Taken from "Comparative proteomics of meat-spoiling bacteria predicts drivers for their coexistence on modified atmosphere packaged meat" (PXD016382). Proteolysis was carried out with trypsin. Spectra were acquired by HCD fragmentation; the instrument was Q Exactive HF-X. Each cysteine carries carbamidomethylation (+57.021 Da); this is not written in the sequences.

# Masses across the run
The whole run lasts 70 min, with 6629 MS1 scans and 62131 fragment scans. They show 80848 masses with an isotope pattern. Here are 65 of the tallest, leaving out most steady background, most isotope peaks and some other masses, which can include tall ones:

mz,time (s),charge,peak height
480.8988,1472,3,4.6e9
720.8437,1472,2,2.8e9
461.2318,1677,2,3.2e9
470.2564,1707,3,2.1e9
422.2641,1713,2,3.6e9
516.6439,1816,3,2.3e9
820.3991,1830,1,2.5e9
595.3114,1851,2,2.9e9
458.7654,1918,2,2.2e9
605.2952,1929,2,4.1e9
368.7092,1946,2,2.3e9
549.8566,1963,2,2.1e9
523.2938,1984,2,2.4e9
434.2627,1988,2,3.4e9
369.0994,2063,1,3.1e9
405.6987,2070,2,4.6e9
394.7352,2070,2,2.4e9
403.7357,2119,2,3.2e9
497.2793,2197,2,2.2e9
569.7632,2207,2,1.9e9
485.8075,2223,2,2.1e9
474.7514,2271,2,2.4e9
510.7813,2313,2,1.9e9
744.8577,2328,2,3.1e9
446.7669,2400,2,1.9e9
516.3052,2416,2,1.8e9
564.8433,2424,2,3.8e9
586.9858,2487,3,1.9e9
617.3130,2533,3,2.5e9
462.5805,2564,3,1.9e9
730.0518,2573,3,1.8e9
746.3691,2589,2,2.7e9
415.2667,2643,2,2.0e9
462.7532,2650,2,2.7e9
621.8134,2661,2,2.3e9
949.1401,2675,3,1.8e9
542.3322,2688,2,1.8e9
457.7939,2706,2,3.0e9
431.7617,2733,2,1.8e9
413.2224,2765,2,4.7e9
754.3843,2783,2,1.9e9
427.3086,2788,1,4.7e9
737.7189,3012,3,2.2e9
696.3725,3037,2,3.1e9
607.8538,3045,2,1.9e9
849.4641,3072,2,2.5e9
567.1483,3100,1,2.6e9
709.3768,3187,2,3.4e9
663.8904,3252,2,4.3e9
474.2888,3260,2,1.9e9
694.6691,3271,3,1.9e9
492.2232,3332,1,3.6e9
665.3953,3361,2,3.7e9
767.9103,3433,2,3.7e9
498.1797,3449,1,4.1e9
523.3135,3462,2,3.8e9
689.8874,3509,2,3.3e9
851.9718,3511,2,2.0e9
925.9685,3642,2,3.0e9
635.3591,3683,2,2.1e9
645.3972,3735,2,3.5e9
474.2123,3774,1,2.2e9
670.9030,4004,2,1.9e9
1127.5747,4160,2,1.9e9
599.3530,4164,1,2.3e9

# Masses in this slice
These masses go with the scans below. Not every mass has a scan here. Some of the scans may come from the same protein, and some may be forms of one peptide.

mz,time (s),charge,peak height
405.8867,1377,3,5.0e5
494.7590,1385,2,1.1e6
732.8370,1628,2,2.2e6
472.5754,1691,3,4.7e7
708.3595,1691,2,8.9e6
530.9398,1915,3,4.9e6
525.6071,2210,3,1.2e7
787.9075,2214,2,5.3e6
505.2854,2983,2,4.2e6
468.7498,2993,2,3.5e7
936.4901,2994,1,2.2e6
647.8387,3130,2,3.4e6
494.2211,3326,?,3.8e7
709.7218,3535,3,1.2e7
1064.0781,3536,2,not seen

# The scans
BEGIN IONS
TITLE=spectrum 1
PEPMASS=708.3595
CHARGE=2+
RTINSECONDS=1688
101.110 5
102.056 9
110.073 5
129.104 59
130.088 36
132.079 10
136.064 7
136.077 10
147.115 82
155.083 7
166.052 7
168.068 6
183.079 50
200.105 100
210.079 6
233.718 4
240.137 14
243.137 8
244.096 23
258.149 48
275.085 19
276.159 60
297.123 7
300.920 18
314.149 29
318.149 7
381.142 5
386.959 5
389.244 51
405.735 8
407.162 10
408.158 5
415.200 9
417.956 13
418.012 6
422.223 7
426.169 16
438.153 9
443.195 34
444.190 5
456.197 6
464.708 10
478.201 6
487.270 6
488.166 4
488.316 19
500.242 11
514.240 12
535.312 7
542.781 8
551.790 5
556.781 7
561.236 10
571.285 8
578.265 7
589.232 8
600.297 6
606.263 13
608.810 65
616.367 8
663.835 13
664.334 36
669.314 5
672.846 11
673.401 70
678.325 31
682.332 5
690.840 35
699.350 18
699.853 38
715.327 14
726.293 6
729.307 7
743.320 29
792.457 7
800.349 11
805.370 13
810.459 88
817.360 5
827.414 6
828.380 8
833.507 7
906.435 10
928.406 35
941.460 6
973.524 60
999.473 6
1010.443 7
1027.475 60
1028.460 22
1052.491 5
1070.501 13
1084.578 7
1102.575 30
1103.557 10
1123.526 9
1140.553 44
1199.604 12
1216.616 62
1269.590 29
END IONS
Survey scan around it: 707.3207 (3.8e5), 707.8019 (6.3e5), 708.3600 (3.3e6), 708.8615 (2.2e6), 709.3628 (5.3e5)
Proposed peptides:
1. AQNEYHGQVLEK	99%
Protein: TrkA family potassium uptake protein (RAK27_16575, A0AAW9K6M1)
Assigned peaks:
y1 147.12
y2 276.16
y3 389.24
y4 488.32
y5 616.37
y6 673.40
y7 810.46
y7++ 405.74
y8 973.52
y8++ 487.27
y9 1102.58
y9++ 551.79
y10 1216.62
y10++ 608.81
y11++ 672.85
b2 200.11
b3 314.15
b4 443.20
b5 606.26
b6 743.32
b7 800.35
b8 928.41
b8++ 464.71
b9 1027.48
b9++ 514.24
b10 1140.55
b11 1269.59
y1-H2O 129.10
y1-NH3 130.09
y2-H2O 258.15
y7-H2O 792.46
y9-H2O++ 542.78
y10-NH3++ 600.30
y11-H2O++ 663.84
y11-NH3++ 664.33
b2-NH3 183.08
b3-NH3 297.12
b4-NH3 426.17
b5-NH3 589.23
b6-NH3 726.29
b8-NH3++ 456.20
b9-NH3 1010.44
b10-NH3 1123.53
a4 415.20
a5 578.27
a6 715.33
a9 999.47
precursor-H2O++ 699.35
precursor-NH3++ 699.85
LE internal 243.14
NE internal 244.10
NEY internal 407.16
HGQV internal 422.22
immonium K 101.11
immonium E 102.06
immonium H 110.07
immonium Y 136.08

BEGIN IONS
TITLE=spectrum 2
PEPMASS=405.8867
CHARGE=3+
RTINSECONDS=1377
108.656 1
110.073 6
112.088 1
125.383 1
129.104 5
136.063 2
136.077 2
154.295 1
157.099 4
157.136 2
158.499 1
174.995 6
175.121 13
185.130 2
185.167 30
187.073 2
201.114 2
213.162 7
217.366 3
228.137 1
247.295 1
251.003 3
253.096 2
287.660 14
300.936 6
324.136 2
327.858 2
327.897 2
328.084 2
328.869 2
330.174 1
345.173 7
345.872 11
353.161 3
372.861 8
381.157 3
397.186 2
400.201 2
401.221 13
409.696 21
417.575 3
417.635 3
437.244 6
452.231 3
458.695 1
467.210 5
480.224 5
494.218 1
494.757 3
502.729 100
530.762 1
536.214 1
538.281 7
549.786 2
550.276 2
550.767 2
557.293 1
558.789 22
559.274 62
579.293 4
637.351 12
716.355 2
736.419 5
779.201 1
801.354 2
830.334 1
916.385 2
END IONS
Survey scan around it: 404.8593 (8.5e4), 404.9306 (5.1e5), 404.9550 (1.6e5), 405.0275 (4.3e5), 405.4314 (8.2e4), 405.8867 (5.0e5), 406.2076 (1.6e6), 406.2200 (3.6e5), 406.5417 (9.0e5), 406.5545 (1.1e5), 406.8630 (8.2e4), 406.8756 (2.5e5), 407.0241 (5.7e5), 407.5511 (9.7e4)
Proposed peptides:
1. VGADHVVHPER	99%
Protein: TrkA family potassium uptake protein (RAK27_16575, A0AAW9K6M1)
Assigned peaks:
y1 175.12
y3 401.22
y3++ 201.11
y4 538.28
y5 637.35
y6 736.42
y7++ 437.24
y8++ 494.76
y8+++ 330.17
y10++ 558.79
y10+++ 372.86
b2 157.10
b3 228.14
b5 480.22
b6 579.29
y10-H2O++ 549.79
y10-NH3++ 550.28
a2 129.10
a5 452.23
ADH internal 324.14
GADH internal 381.16
immonium H 110.07
immonium R-NH3 112.09

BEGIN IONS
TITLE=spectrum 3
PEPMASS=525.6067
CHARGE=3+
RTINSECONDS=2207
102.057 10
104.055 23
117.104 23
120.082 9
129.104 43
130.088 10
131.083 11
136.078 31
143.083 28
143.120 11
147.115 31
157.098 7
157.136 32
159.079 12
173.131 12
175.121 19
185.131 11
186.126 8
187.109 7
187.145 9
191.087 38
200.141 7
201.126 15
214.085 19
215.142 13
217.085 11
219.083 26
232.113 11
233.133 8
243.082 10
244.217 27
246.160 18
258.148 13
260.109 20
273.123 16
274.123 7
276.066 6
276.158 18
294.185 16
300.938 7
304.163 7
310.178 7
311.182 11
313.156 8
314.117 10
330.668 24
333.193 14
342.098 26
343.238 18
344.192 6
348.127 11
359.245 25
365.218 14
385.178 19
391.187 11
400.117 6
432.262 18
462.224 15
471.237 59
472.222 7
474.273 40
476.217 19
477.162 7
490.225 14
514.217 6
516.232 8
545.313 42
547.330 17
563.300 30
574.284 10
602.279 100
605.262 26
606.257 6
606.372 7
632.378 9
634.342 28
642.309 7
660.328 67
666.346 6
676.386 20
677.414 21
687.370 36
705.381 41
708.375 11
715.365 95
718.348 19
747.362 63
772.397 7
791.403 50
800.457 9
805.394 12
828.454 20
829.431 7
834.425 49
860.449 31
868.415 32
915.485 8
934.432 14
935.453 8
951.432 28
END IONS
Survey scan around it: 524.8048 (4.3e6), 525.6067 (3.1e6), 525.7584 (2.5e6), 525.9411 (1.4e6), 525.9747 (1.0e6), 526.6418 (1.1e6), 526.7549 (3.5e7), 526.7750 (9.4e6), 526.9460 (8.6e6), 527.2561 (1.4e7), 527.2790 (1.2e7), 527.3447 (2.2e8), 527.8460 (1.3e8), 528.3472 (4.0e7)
Proposed peptides:
1. RGQEMIISPTADEK	99%
Protein: TrkA family potassium uptake protein (RAK27_16575, A0AAW9K6M1)
Assigned peaks:
y1 147.12
y2 276.16
y3 391.19
y4 462.22
y6 660.33
y6++ 330.67
y7 747.36
y8 860.45
b4 471.24
b5 602.28
b6 715.37
b7 828.45
b8 915.49
y1-H2O 129.10
y1-NH3 130.09
y2-H2O 258.15
a5 574.28
a6 687.37
a7 800.46
PTAD internal 385.18
immonium E 102.06
immonium M 104.06

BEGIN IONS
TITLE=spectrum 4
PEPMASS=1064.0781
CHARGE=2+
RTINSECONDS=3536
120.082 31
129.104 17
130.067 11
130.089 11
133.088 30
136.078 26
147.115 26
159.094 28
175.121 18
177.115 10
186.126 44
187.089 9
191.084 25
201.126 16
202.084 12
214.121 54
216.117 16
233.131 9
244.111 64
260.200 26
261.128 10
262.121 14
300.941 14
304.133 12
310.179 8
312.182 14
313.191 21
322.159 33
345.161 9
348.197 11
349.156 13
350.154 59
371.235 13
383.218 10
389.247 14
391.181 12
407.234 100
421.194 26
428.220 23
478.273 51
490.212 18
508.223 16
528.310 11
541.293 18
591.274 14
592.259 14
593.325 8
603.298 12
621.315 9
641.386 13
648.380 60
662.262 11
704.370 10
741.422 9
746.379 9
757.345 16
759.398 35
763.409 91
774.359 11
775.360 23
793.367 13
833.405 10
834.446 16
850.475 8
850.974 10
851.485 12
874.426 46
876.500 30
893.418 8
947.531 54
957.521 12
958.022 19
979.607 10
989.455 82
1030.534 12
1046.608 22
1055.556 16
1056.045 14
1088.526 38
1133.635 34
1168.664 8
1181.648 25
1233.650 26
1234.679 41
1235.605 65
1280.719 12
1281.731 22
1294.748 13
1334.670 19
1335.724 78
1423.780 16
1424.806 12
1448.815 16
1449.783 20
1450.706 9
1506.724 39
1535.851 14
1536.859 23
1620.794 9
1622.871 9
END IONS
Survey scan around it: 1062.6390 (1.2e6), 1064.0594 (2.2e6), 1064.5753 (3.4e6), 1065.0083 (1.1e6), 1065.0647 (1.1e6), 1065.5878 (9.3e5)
Proposed peptides:
1. NVVDYLELSDKYSLVELK	99%
Protein: TrkA family potassium uptake protein (RAK27_16575, A0AAW9K6M1)
Assigned peaks:
y1 147.12
y2 260.20
y3 389.25
y7 851.49
y8 979.61
y10 1181.65
y11 1294.75
y12 1423.78
y13 1536.86
y14++ 850.48
y16++ 957.52
b2 214.12
b3 313.19
b4 428.22
b5 591.27
b6 704.37
b7 833.41
y1-H2O 129.10
y1-NH3 130.09
y3-H2O 371.24
a2 186.13
precursor-NH3++ 1055.56
immonium Y 136.08
y14++ iso1 850.97
y16++ iso1 958.02
Probable co-eluting peptide: GWFNSSITTSVAINGIAPYK [z=2] - b2 244.11, y2 310.18, b3 391.18, y3 407.23, y4 478.27, b5 592.26, y6 648.38

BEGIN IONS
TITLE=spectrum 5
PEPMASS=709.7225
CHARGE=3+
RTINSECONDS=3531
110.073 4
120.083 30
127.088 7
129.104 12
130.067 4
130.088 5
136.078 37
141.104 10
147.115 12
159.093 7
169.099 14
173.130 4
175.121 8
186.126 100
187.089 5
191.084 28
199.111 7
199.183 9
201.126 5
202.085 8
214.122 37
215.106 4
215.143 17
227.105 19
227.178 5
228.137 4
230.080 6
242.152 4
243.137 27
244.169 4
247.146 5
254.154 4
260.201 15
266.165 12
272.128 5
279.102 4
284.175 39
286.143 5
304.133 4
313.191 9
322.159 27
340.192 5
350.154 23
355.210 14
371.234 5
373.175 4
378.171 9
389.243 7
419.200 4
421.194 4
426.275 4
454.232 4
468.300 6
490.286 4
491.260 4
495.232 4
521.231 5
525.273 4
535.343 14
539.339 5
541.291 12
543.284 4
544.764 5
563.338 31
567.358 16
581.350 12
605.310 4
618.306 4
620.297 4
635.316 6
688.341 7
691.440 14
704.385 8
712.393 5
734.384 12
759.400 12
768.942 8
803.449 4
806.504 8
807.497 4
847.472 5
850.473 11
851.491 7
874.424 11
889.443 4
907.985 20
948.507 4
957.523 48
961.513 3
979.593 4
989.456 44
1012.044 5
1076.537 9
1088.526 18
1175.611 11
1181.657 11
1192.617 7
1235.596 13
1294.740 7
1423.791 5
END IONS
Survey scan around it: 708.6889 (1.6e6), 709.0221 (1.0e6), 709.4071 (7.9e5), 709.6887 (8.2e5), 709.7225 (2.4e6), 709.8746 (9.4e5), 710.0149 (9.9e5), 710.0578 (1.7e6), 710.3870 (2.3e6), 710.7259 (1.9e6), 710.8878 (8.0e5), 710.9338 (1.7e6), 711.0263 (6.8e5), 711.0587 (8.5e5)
Same neutral mass as scan 4, at another charge and at about the same time. Recurring here: scan 4's y3, y7, y8, y10, y11, y12, y14++ and y16++.
Proposed peptides:
1. NVVDYLELSDKYSLVELK	99%
Protein: TrkA family potassium uptake protein (RAK27_16575, A0AAW9K6M1)
Assigned peaks:
y1 147.12
y2 260.20
y3 389.24
y7 851.49
y8 979.59
y10 1181.66
y11 1294.74
y12 1423.79
y12++ 712.39
y13++ 768.94
y14++ 850.47
y15++ 907.99
y16++ 957.52
b2 214.12
b3 313.19
y1-H2O 129.10
y1-NH3 130.09
y3-H2O 371.23
y16-H2O++ 948.51
a2 186.13
VDY internal 378.17
VDYL internal 491.26
DYLE internal 521.23
immonium Y 136.08
Probable co-eluting peptide: IEVDNIVMEEVK [z=2] - b2 243.14, y5 635.32, y6 734.38, y7 847.47, y8 961.51, y9 1076.54, y10 1175.61

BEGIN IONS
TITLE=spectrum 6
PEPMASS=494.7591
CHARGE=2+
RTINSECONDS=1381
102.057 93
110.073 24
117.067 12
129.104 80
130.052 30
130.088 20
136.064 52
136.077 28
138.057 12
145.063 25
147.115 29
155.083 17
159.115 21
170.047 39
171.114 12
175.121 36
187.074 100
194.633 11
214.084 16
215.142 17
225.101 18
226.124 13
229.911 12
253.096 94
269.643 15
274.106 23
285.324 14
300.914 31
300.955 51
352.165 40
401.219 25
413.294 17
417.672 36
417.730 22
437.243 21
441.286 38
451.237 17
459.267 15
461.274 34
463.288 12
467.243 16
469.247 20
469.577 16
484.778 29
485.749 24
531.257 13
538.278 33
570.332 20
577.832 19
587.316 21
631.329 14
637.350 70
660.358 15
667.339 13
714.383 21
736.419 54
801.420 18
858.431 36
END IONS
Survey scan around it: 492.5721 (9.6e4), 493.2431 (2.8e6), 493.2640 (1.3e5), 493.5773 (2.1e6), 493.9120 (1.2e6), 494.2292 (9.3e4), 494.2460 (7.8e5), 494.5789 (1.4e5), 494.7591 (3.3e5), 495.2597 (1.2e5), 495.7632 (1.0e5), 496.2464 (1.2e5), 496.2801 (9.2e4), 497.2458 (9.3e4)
Compared with scan 2, the neutral mass is about 227.13 Da lighter. Shared peaks include scan 2's y1, y3, y4, y5, y6 and y7++. Shifted by that mass: that scan's b5 to 253.10 (b2 here), b6 to 352.17 (b3 here).
Proposed peptides:
1. DHVVHPER	99%
Protein: TrkA family potassium uptake protein (RAK27_16575, A0AAW9K6M1)
Assigned peaks:
y1 175.12
y3 401.22
y4 538.28
y4++ 269.64
y5 637.35
y6 736.42
y7++ 437.24
b2 253.10
b3 352.17
b4 451.24
b4++ 226.12
b6-H2O 667.34
a2 225.10
precursor-H2O++ 485.75
immonium E 102.06
immonium H 110.07

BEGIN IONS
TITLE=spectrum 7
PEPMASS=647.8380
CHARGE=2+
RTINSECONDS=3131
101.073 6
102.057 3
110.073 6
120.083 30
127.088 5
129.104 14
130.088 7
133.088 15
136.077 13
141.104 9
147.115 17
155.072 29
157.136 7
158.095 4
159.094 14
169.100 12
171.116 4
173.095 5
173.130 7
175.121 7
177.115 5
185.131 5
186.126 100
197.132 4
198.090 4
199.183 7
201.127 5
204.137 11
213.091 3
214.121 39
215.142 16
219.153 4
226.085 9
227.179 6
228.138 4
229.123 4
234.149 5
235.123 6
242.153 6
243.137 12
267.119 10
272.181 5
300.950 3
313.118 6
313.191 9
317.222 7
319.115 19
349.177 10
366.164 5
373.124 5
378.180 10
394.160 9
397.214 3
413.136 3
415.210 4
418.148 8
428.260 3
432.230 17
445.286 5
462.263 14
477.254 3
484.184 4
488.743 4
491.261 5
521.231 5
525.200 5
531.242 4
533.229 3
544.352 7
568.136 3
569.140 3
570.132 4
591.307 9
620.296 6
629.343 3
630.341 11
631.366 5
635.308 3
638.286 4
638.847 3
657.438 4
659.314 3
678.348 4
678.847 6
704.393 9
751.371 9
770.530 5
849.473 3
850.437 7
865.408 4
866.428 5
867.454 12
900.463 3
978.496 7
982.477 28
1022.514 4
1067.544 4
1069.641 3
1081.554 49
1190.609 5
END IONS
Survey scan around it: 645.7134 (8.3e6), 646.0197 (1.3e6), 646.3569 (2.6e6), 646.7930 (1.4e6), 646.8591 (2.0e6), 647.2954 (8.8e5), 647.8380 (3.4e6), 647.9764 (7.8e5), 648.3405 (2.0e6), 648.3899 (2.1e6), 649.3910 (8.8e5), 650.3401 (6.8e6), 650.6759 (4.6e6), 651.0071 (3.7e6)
Compared with scan 4, the neutral mass is about 832.48 Da lighter. Shared peaks include that scan's b2, b3 and y1. Shifted by that mass: that scan's y10 to 349.18 (y3 here), y11 to 462.26 (y4 here), y12 to 591.31 (y5 here), y13 to 704.39 (y6 here).
Proposed peptides:
1. NVVDYLELSDK	99%
Protein: TrkA family potassium uptake protein (RAK27_16575, A0AAW9K6M1)
Assigned peaks:
y1 147.12
y3 349.18
y4 462.26
y5 591.31
y6 704.39
y7 867.45
y8 982.48
y9 1081.55
b2 214.12
b3 313.19
y1-H2O 129.10
y1-NH3 130.09
y7-NH3 850.44
a2 186.13
DYLE internal 521.23
immonium E 102.06
immonium Y 136.08

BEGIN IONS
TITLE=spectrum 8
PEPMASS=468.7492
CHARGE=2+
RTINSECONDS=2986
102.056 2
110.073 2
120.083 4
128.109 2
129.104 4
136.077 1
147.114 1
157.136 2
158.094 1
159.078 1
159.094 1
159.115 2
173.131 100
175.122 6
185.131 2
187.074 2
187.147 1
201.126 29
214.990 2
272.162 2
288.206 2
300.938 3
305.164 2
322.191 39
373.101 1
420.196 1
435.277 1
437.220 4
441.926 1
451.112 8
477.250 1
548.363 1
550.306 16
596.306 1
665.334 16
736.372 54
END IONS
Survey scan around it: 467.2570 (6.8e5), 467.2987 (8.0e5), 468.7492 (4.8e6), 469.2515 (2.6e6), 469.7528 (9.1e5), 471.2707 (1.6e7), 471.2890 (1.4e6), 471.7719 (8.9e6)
Proposed peptides:
1. SLADLDFR	99%
Protein: TrkA family potassium uptake protein (RAK27_16575, A0AAW9K6M1)
Assigned peaks:
y1 175.12
y2 322.19
y3 437.22
y4 550.31
y5 665.33
y6 736.37
b2 201.13
b3 272.16
y1-NH3 158.09
y2-NH3 305.16
y3-NH3 420.20
a2 173.13
LA-CO internal 157.14
AD-CO internal 159.08
LA internal 185.13
AD internal 187.07
immonium F 120.08

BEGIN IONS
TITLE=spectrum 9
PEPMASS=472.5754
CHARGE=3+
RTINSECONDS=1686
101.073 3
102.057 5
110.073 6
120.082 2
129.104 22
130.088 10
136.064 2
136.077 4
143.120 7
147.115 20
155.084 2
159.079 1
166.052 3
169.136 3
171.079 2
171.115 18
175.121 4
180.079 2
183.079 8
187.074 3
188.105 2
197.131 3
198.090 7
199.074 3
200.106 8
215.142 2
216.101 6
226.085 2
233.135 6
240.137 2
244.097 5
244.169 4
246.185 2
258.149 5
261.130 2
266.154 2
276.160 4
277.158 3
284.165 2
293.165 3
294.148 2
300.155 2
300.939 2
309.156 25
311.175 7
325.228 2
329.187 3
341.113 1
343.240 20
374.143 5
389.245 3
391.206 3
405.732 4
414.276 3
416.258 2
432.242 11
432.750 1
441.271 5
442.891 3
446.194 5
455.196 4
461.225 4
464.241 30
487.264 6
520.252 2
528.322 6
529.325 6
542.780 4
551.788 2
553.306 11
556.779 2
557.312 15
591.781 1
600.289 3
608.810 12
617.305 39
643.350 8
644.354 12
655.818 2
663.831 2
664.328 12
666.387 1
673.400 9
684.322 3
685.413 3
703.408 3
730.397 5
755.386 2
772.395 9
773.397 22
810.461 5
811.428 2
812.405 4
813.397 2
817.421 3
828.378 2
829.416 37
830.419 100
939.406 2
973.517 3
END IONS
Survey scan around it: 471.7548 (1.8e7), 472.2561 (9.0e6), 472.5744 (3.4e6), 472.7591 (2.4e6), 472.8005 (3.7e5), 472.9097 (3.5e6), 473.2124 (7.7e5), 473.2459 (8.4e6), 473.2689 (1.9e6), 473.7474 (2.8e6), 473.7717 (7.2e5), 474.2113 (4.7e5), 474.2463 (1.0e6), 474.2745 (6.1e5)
Same neutral mass as scan 1, at another charge and at about the same time. The peaks in common include scan 1's y3, y6, y7, y7++, y8, y8++, y9++ and y10++.
Proposed peptides:
1. AQNEYHGQVLEK	99%
Protein: TrkA family potassium uptake protein (RAK27_16575, A0AAW9K6M1)
Assigned peaks:
y1 147.12
y2 276.16
y3 389.25
y6 673.40
y7 810.46
y7++ 405.73
y8 973.52
y8++ 487.26
y9++ 551.79
y10++ 608.81
b2 200.11
y1-H2O 129.10
y1-NH3 130.09
y2-H2O 258.15
y9-H2O++ 542.78
y11-H2O++ 663.83
y11-NH3++ 664.33
b2-NH3 183.08
immonium Q 101.07
immonium E 102.06
immonium H 110.07
immonium Y 136.08
Probable co-eluting peptide: IGEDNAPVK [z=2] - b2 171.12, y2 246.19, y3 343.24, y4 414.28, y5 528.32, y6 643.35, y7 772.40, y8 829.42

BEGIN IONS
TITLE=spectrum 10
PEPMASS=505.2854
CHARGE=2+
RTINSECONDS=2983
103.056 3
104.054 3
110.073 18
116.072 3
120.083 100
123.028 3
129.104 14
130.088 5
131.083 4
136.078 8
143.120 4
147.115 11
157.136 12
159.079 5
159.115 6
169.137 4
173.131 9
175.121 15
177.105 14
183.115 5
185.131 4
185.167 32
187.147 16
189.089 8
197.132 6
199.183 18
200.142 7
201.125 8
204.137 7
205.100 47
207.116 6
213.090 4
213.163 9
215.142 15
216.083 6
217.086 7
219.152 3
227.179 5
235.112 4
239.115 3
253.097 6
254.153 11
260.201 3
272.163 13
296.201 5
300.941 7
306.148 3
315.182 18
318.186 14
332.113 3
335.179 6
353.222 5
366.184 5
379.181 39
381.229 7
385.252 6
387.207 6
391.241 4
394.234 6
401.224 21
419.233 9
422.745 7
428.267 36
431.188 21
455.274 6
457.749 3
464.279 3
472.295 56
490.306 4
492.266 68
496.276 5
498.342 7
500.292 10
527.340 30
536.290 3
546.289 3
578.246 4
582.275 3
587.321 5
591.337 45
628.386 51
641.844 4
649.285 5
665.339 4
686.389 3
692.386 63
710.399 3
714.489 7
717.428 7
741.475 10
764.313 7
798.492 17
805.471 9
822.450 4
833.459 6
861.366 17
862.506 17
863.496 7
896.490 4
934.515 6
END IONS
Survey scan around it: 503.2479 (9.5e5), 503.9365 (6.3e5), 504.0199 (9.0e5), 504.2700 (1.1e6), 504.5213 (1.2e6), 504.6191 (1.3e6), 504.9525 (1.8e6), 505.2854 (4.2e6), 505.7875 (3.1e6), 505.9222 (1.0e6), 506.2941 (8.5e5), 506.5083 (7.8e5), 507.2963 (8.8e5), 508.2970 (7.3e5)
Proposed peptides:
1. FGLTVIGM[Oxidation]R	99%
Protein: TrkA family potassium uptake protein (RAK27_16575, A0AAW9K6M1)
Assigned peaks:
y1 175.12
y3 379.18
y4 492.27
y5 591.34
y6 692.39
y7 805.47
b2 205.10
b3 318.19
b4 419.23
y3-CH4SO 315.18
y4-CH4SO 428.27
y5-CH4SO 527.34
y6-CH4SO 628.39
y7-CH4SO 741.48
y7-H2O++ 394.23
y8-CH4SO 798.49
y8-H2O++ 422.75
b4-H2O 401.22
b5-H2O 500.29
a2 177.11
a4 391.24
precursor-H2O++ 496.28
GLT-H2O internal 254.15
GLT internal 272.16
immonium M 104.05
immonium F 120.08
Probable co-eluting peptide: VILDHTFVDPSLR [z=3] - b2 213.16, y4 472.30, y5 587.32, y6 686.39, y7 833.46, y8 934.52

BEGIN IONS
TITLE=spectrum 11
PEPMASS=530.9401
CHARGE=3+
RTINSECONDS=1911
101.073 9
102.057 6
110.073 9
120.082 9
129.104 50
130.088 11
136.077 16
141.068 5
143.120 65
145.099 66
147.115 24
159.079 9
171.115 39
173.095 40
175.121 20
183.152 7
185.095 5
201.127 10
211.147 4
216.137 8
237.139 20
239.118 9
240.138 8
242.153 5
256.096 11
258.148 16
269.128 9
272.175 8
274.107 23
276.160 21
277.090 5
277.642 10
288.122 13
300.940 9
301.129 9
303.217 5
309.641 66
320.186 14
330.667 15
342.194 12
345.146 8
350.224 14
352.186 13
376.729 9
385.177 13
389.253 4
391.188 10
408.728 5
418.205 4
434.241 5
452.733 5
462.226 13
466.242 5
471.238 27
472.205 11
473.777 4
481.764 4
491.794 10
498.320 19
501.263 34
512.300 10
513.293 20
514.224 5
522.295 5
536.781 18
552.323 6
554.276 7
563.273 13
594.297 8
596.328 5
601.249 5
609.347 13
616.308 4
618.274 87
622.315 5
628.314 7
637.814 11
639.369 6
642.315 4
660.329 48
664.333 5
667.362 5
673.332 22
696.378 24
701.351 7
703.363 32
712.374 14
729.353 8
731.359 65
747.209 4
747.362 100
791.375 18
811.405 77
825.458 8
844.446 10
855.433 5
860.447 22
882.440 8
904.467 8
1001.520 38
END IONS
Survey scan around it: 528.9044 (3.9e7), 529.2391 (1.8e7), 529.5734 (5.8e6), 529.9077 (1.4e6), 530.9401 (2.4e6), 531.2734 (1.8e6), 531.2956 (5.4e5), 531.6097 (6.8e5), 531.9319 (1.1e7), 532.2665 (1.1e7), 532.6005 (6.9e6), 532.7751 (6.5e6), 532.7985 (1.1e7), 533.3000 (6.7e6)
Compared with scan 3, this peptide measures about 16.00 Da heavier. Shared peaks include that scan's y1, y2, y3, y4, y6, y6++, y7 and y8. Shifted by that mass: scan 3's b5 to 618.27, b6 to 731.36, b7 to 844.45.
Proposed peptides:
1. RGQEM[Oxidation]IISPTADEK	99%
Protein: TrkA family potassium uptake protein (RAK27_16575, A0AAW9K6M1)
Assigned peaks:
y1 147.12
y2 276.16
y3 391.19
y4 462.23
y5 563.27
y6 660.33
y6++ 330.67
y7 747.36
y8 860.45
b3 342.19
b4 471.24
b5 618.27
b5++ 309.64
b6 731.36
b7 844.45
b8++ 466.24
y1-H2O 129.10
y1-NH3 130.09
y2-H2O 258.15
y6-H2O 642.32
y7-H2O 729.35
y11-H2O++ 616.31
b5-CH4SO 554.28
b5-NH3 601.25
b5-NH3++ 301.13
b6-CH4SO 667.36
a6 703.36
TAD internal 288.12
PTAD internal 385.18
PTADE internal 514.22
immonium Q 101.07
immonium E 102.06

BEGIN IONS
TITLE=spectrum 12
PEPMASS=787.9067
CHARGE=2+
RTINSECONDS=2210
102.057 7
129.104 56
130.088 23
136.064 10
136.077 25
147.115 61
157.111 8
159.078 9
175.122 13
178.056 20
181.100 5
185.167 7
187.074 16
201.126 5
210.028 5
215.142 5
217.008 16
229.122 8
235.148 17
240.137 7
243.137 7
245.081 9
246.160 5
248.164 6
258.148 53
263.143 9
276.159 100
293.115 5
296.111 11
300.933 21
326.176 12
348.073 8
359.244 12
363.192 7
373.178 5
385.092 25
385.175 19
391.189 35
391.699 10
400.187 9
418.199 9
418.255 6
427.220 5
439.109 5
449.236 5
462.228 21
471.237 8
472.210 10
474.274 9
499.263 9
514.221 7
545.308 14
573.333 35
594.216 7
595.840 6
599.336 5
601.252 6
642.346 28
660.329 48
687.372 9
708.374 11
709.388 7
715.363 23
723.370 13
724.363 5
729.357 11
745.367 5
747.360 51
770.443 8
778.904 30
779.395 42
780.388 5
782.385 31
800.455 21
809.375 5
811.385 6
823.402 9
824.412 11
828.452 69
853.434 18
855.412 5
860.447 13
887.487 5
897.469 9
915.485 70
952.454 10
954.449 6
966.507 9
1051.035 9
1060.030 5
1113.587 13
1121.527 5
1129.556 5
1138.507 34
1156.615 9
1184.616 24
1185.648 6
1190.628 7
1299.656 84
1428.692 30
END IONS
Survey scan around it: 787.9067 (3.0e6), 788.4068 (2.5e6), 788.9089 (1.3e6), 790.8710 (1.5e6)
Same neutral mass as scan 3, at another charge and at about the same time. The peaks in common include scan 3's b8, y1, y2, y3, y4, y6, y7 and y8.
Proposed peptides:
1. RGQEMIISPTADEK	99%
Protein: TrkA family potassium uptake protein (RAK27_16575, A0AAW9K6M1)
Assigned peaks:
y1 147.12
y2 276.16
y3 391.19
y4 462.23
y6 660.33
y7 747.36
y8 860.45
b4 471.24
b6 715.36
b7 828.45
b8 915.49
b10 1113.59
b11 1184.62
b12 1299.66
b13 1428.69
y1-H2O 129.10
y1-NH3 130.09
y2-H2O 258.15
y3-H2O 373.18
y7-H2O 729.36
b8-H2O 897.47
b8-H2O++ 449.24
a6 687.37
a7 800.46
a8 887.49
precursor-H2O++ 778.90
precursor-NH3++ 779.40
AD-CO internal 159.08
AD internal 187.07
IS internal 201.13
DE internal 245.08
PTAD internal 385.18
PTADE internal 514.22
immonium E 102.06

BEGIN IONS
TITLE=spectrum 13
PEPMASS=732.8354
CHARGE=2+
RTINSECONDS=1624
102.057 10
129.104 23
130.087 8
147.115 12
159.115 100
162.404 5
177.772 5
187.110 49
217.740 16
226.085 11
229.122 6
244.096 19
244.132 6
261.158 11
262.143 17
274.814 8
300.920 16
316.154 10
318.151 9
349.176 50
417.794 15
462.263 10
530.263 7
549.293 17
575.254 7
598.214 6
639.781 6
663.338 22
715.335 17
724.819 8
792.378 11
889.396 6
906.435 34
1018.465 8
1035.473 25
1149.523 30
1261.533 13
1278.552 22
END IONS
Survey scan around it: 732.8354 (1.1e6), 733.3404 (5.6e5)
Proposed peptides:
1. SVENENENSISDK	99%
Protein: GNAT family N-acetyltransferase (RAK27_14840, A0AAW9JTS2)
Assigned peaks:
y1 147.12
y2 262.14
y3 349.18
y4 462.26
y5 549.29
y6 663.34
y7 792.38
y8 906.44
y9 1035.47
y10 1149.52
y10++ 575.25
y11 1278.55
y11++ 639.78
b2 187.11
b3 316.15
y1-H2O 129.10
y1-NH3 130.09
y2-H2O 244.13
y8-NH3 889.40
y11-NH3 1261.53
a2 159.12
EN-H2O internal 226.09
VE internal 229.12
EN internal 244.10
immonium E 102.06

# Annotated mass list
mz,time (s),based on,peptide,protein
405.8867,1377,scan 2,VGADHVVHPER,TrkA family potassium uptake protein (A0AAW9K6M1)
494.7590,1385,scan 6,DHVVHPER,TrkA family potassium uptake protein (A0AAW9K6M1)
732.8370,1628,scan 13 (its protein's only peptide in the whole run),SVENENENSISDK,GNAT family N-acetyltransferase (A0AAW9JTS2) (rests on one peptide)
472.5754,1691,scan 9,AQNEYHGQVLEK,TrkA family potassium uptake protein (A0AAW9K6M1)
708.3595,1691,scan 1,AQNEYHGQVLEK,TrkA family potassium uptake protein (A0AAW9K6M1)
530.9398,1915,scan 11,RGQEM[Oxidation]IISPTADEK,TrkA family potassium uptake protein (A0AAW9K6M1)
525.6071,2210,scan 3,RGQEMIISPTADEK,TrkA family potassium uptake protein (A0AAW9K6M1)
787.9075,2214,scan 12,RGQEMIISPTADEK,TrkA family potassium uptake protein (A0AAW9K6M1)
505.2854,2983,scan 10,FGLTVIGM[Oxidation]R,TrkA family potassium uptake protein (A0AAW9K6M1)
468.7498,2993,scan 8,SLADLDFR,TrkA family potassium uptake protein (A0AAW9K6M1)
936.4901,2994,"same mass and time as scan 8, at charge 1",SLADLDFR,TrkA family potassium uptake protein (A0AAW9K6M1)
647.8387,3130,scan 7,NVVDYLELSDK,TrkA family potassium uptake protein (A0AAW9K6M1)
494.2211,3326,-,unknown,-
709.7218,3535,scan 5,NVVDYLELSDKYSLVELK,TrkA family potassium uptake protein (A0AAW9K6M1)
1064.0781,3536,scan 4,NVVDYLELSDKYSLVELK,TrkA family potassium uptake protein (A0AAW9K6M1)

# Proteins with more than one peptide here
- Scans 1, 2, 3, 4, 5, 6, 7, 8, 9, 10, 11 and 12: 8 peptides of TrkA family potassium uptake protein (RAK27_16575, A0AAW9K6M1). These scans cover residues 100-122, 136-153, 163-170 and 173-195 of its 219 residues.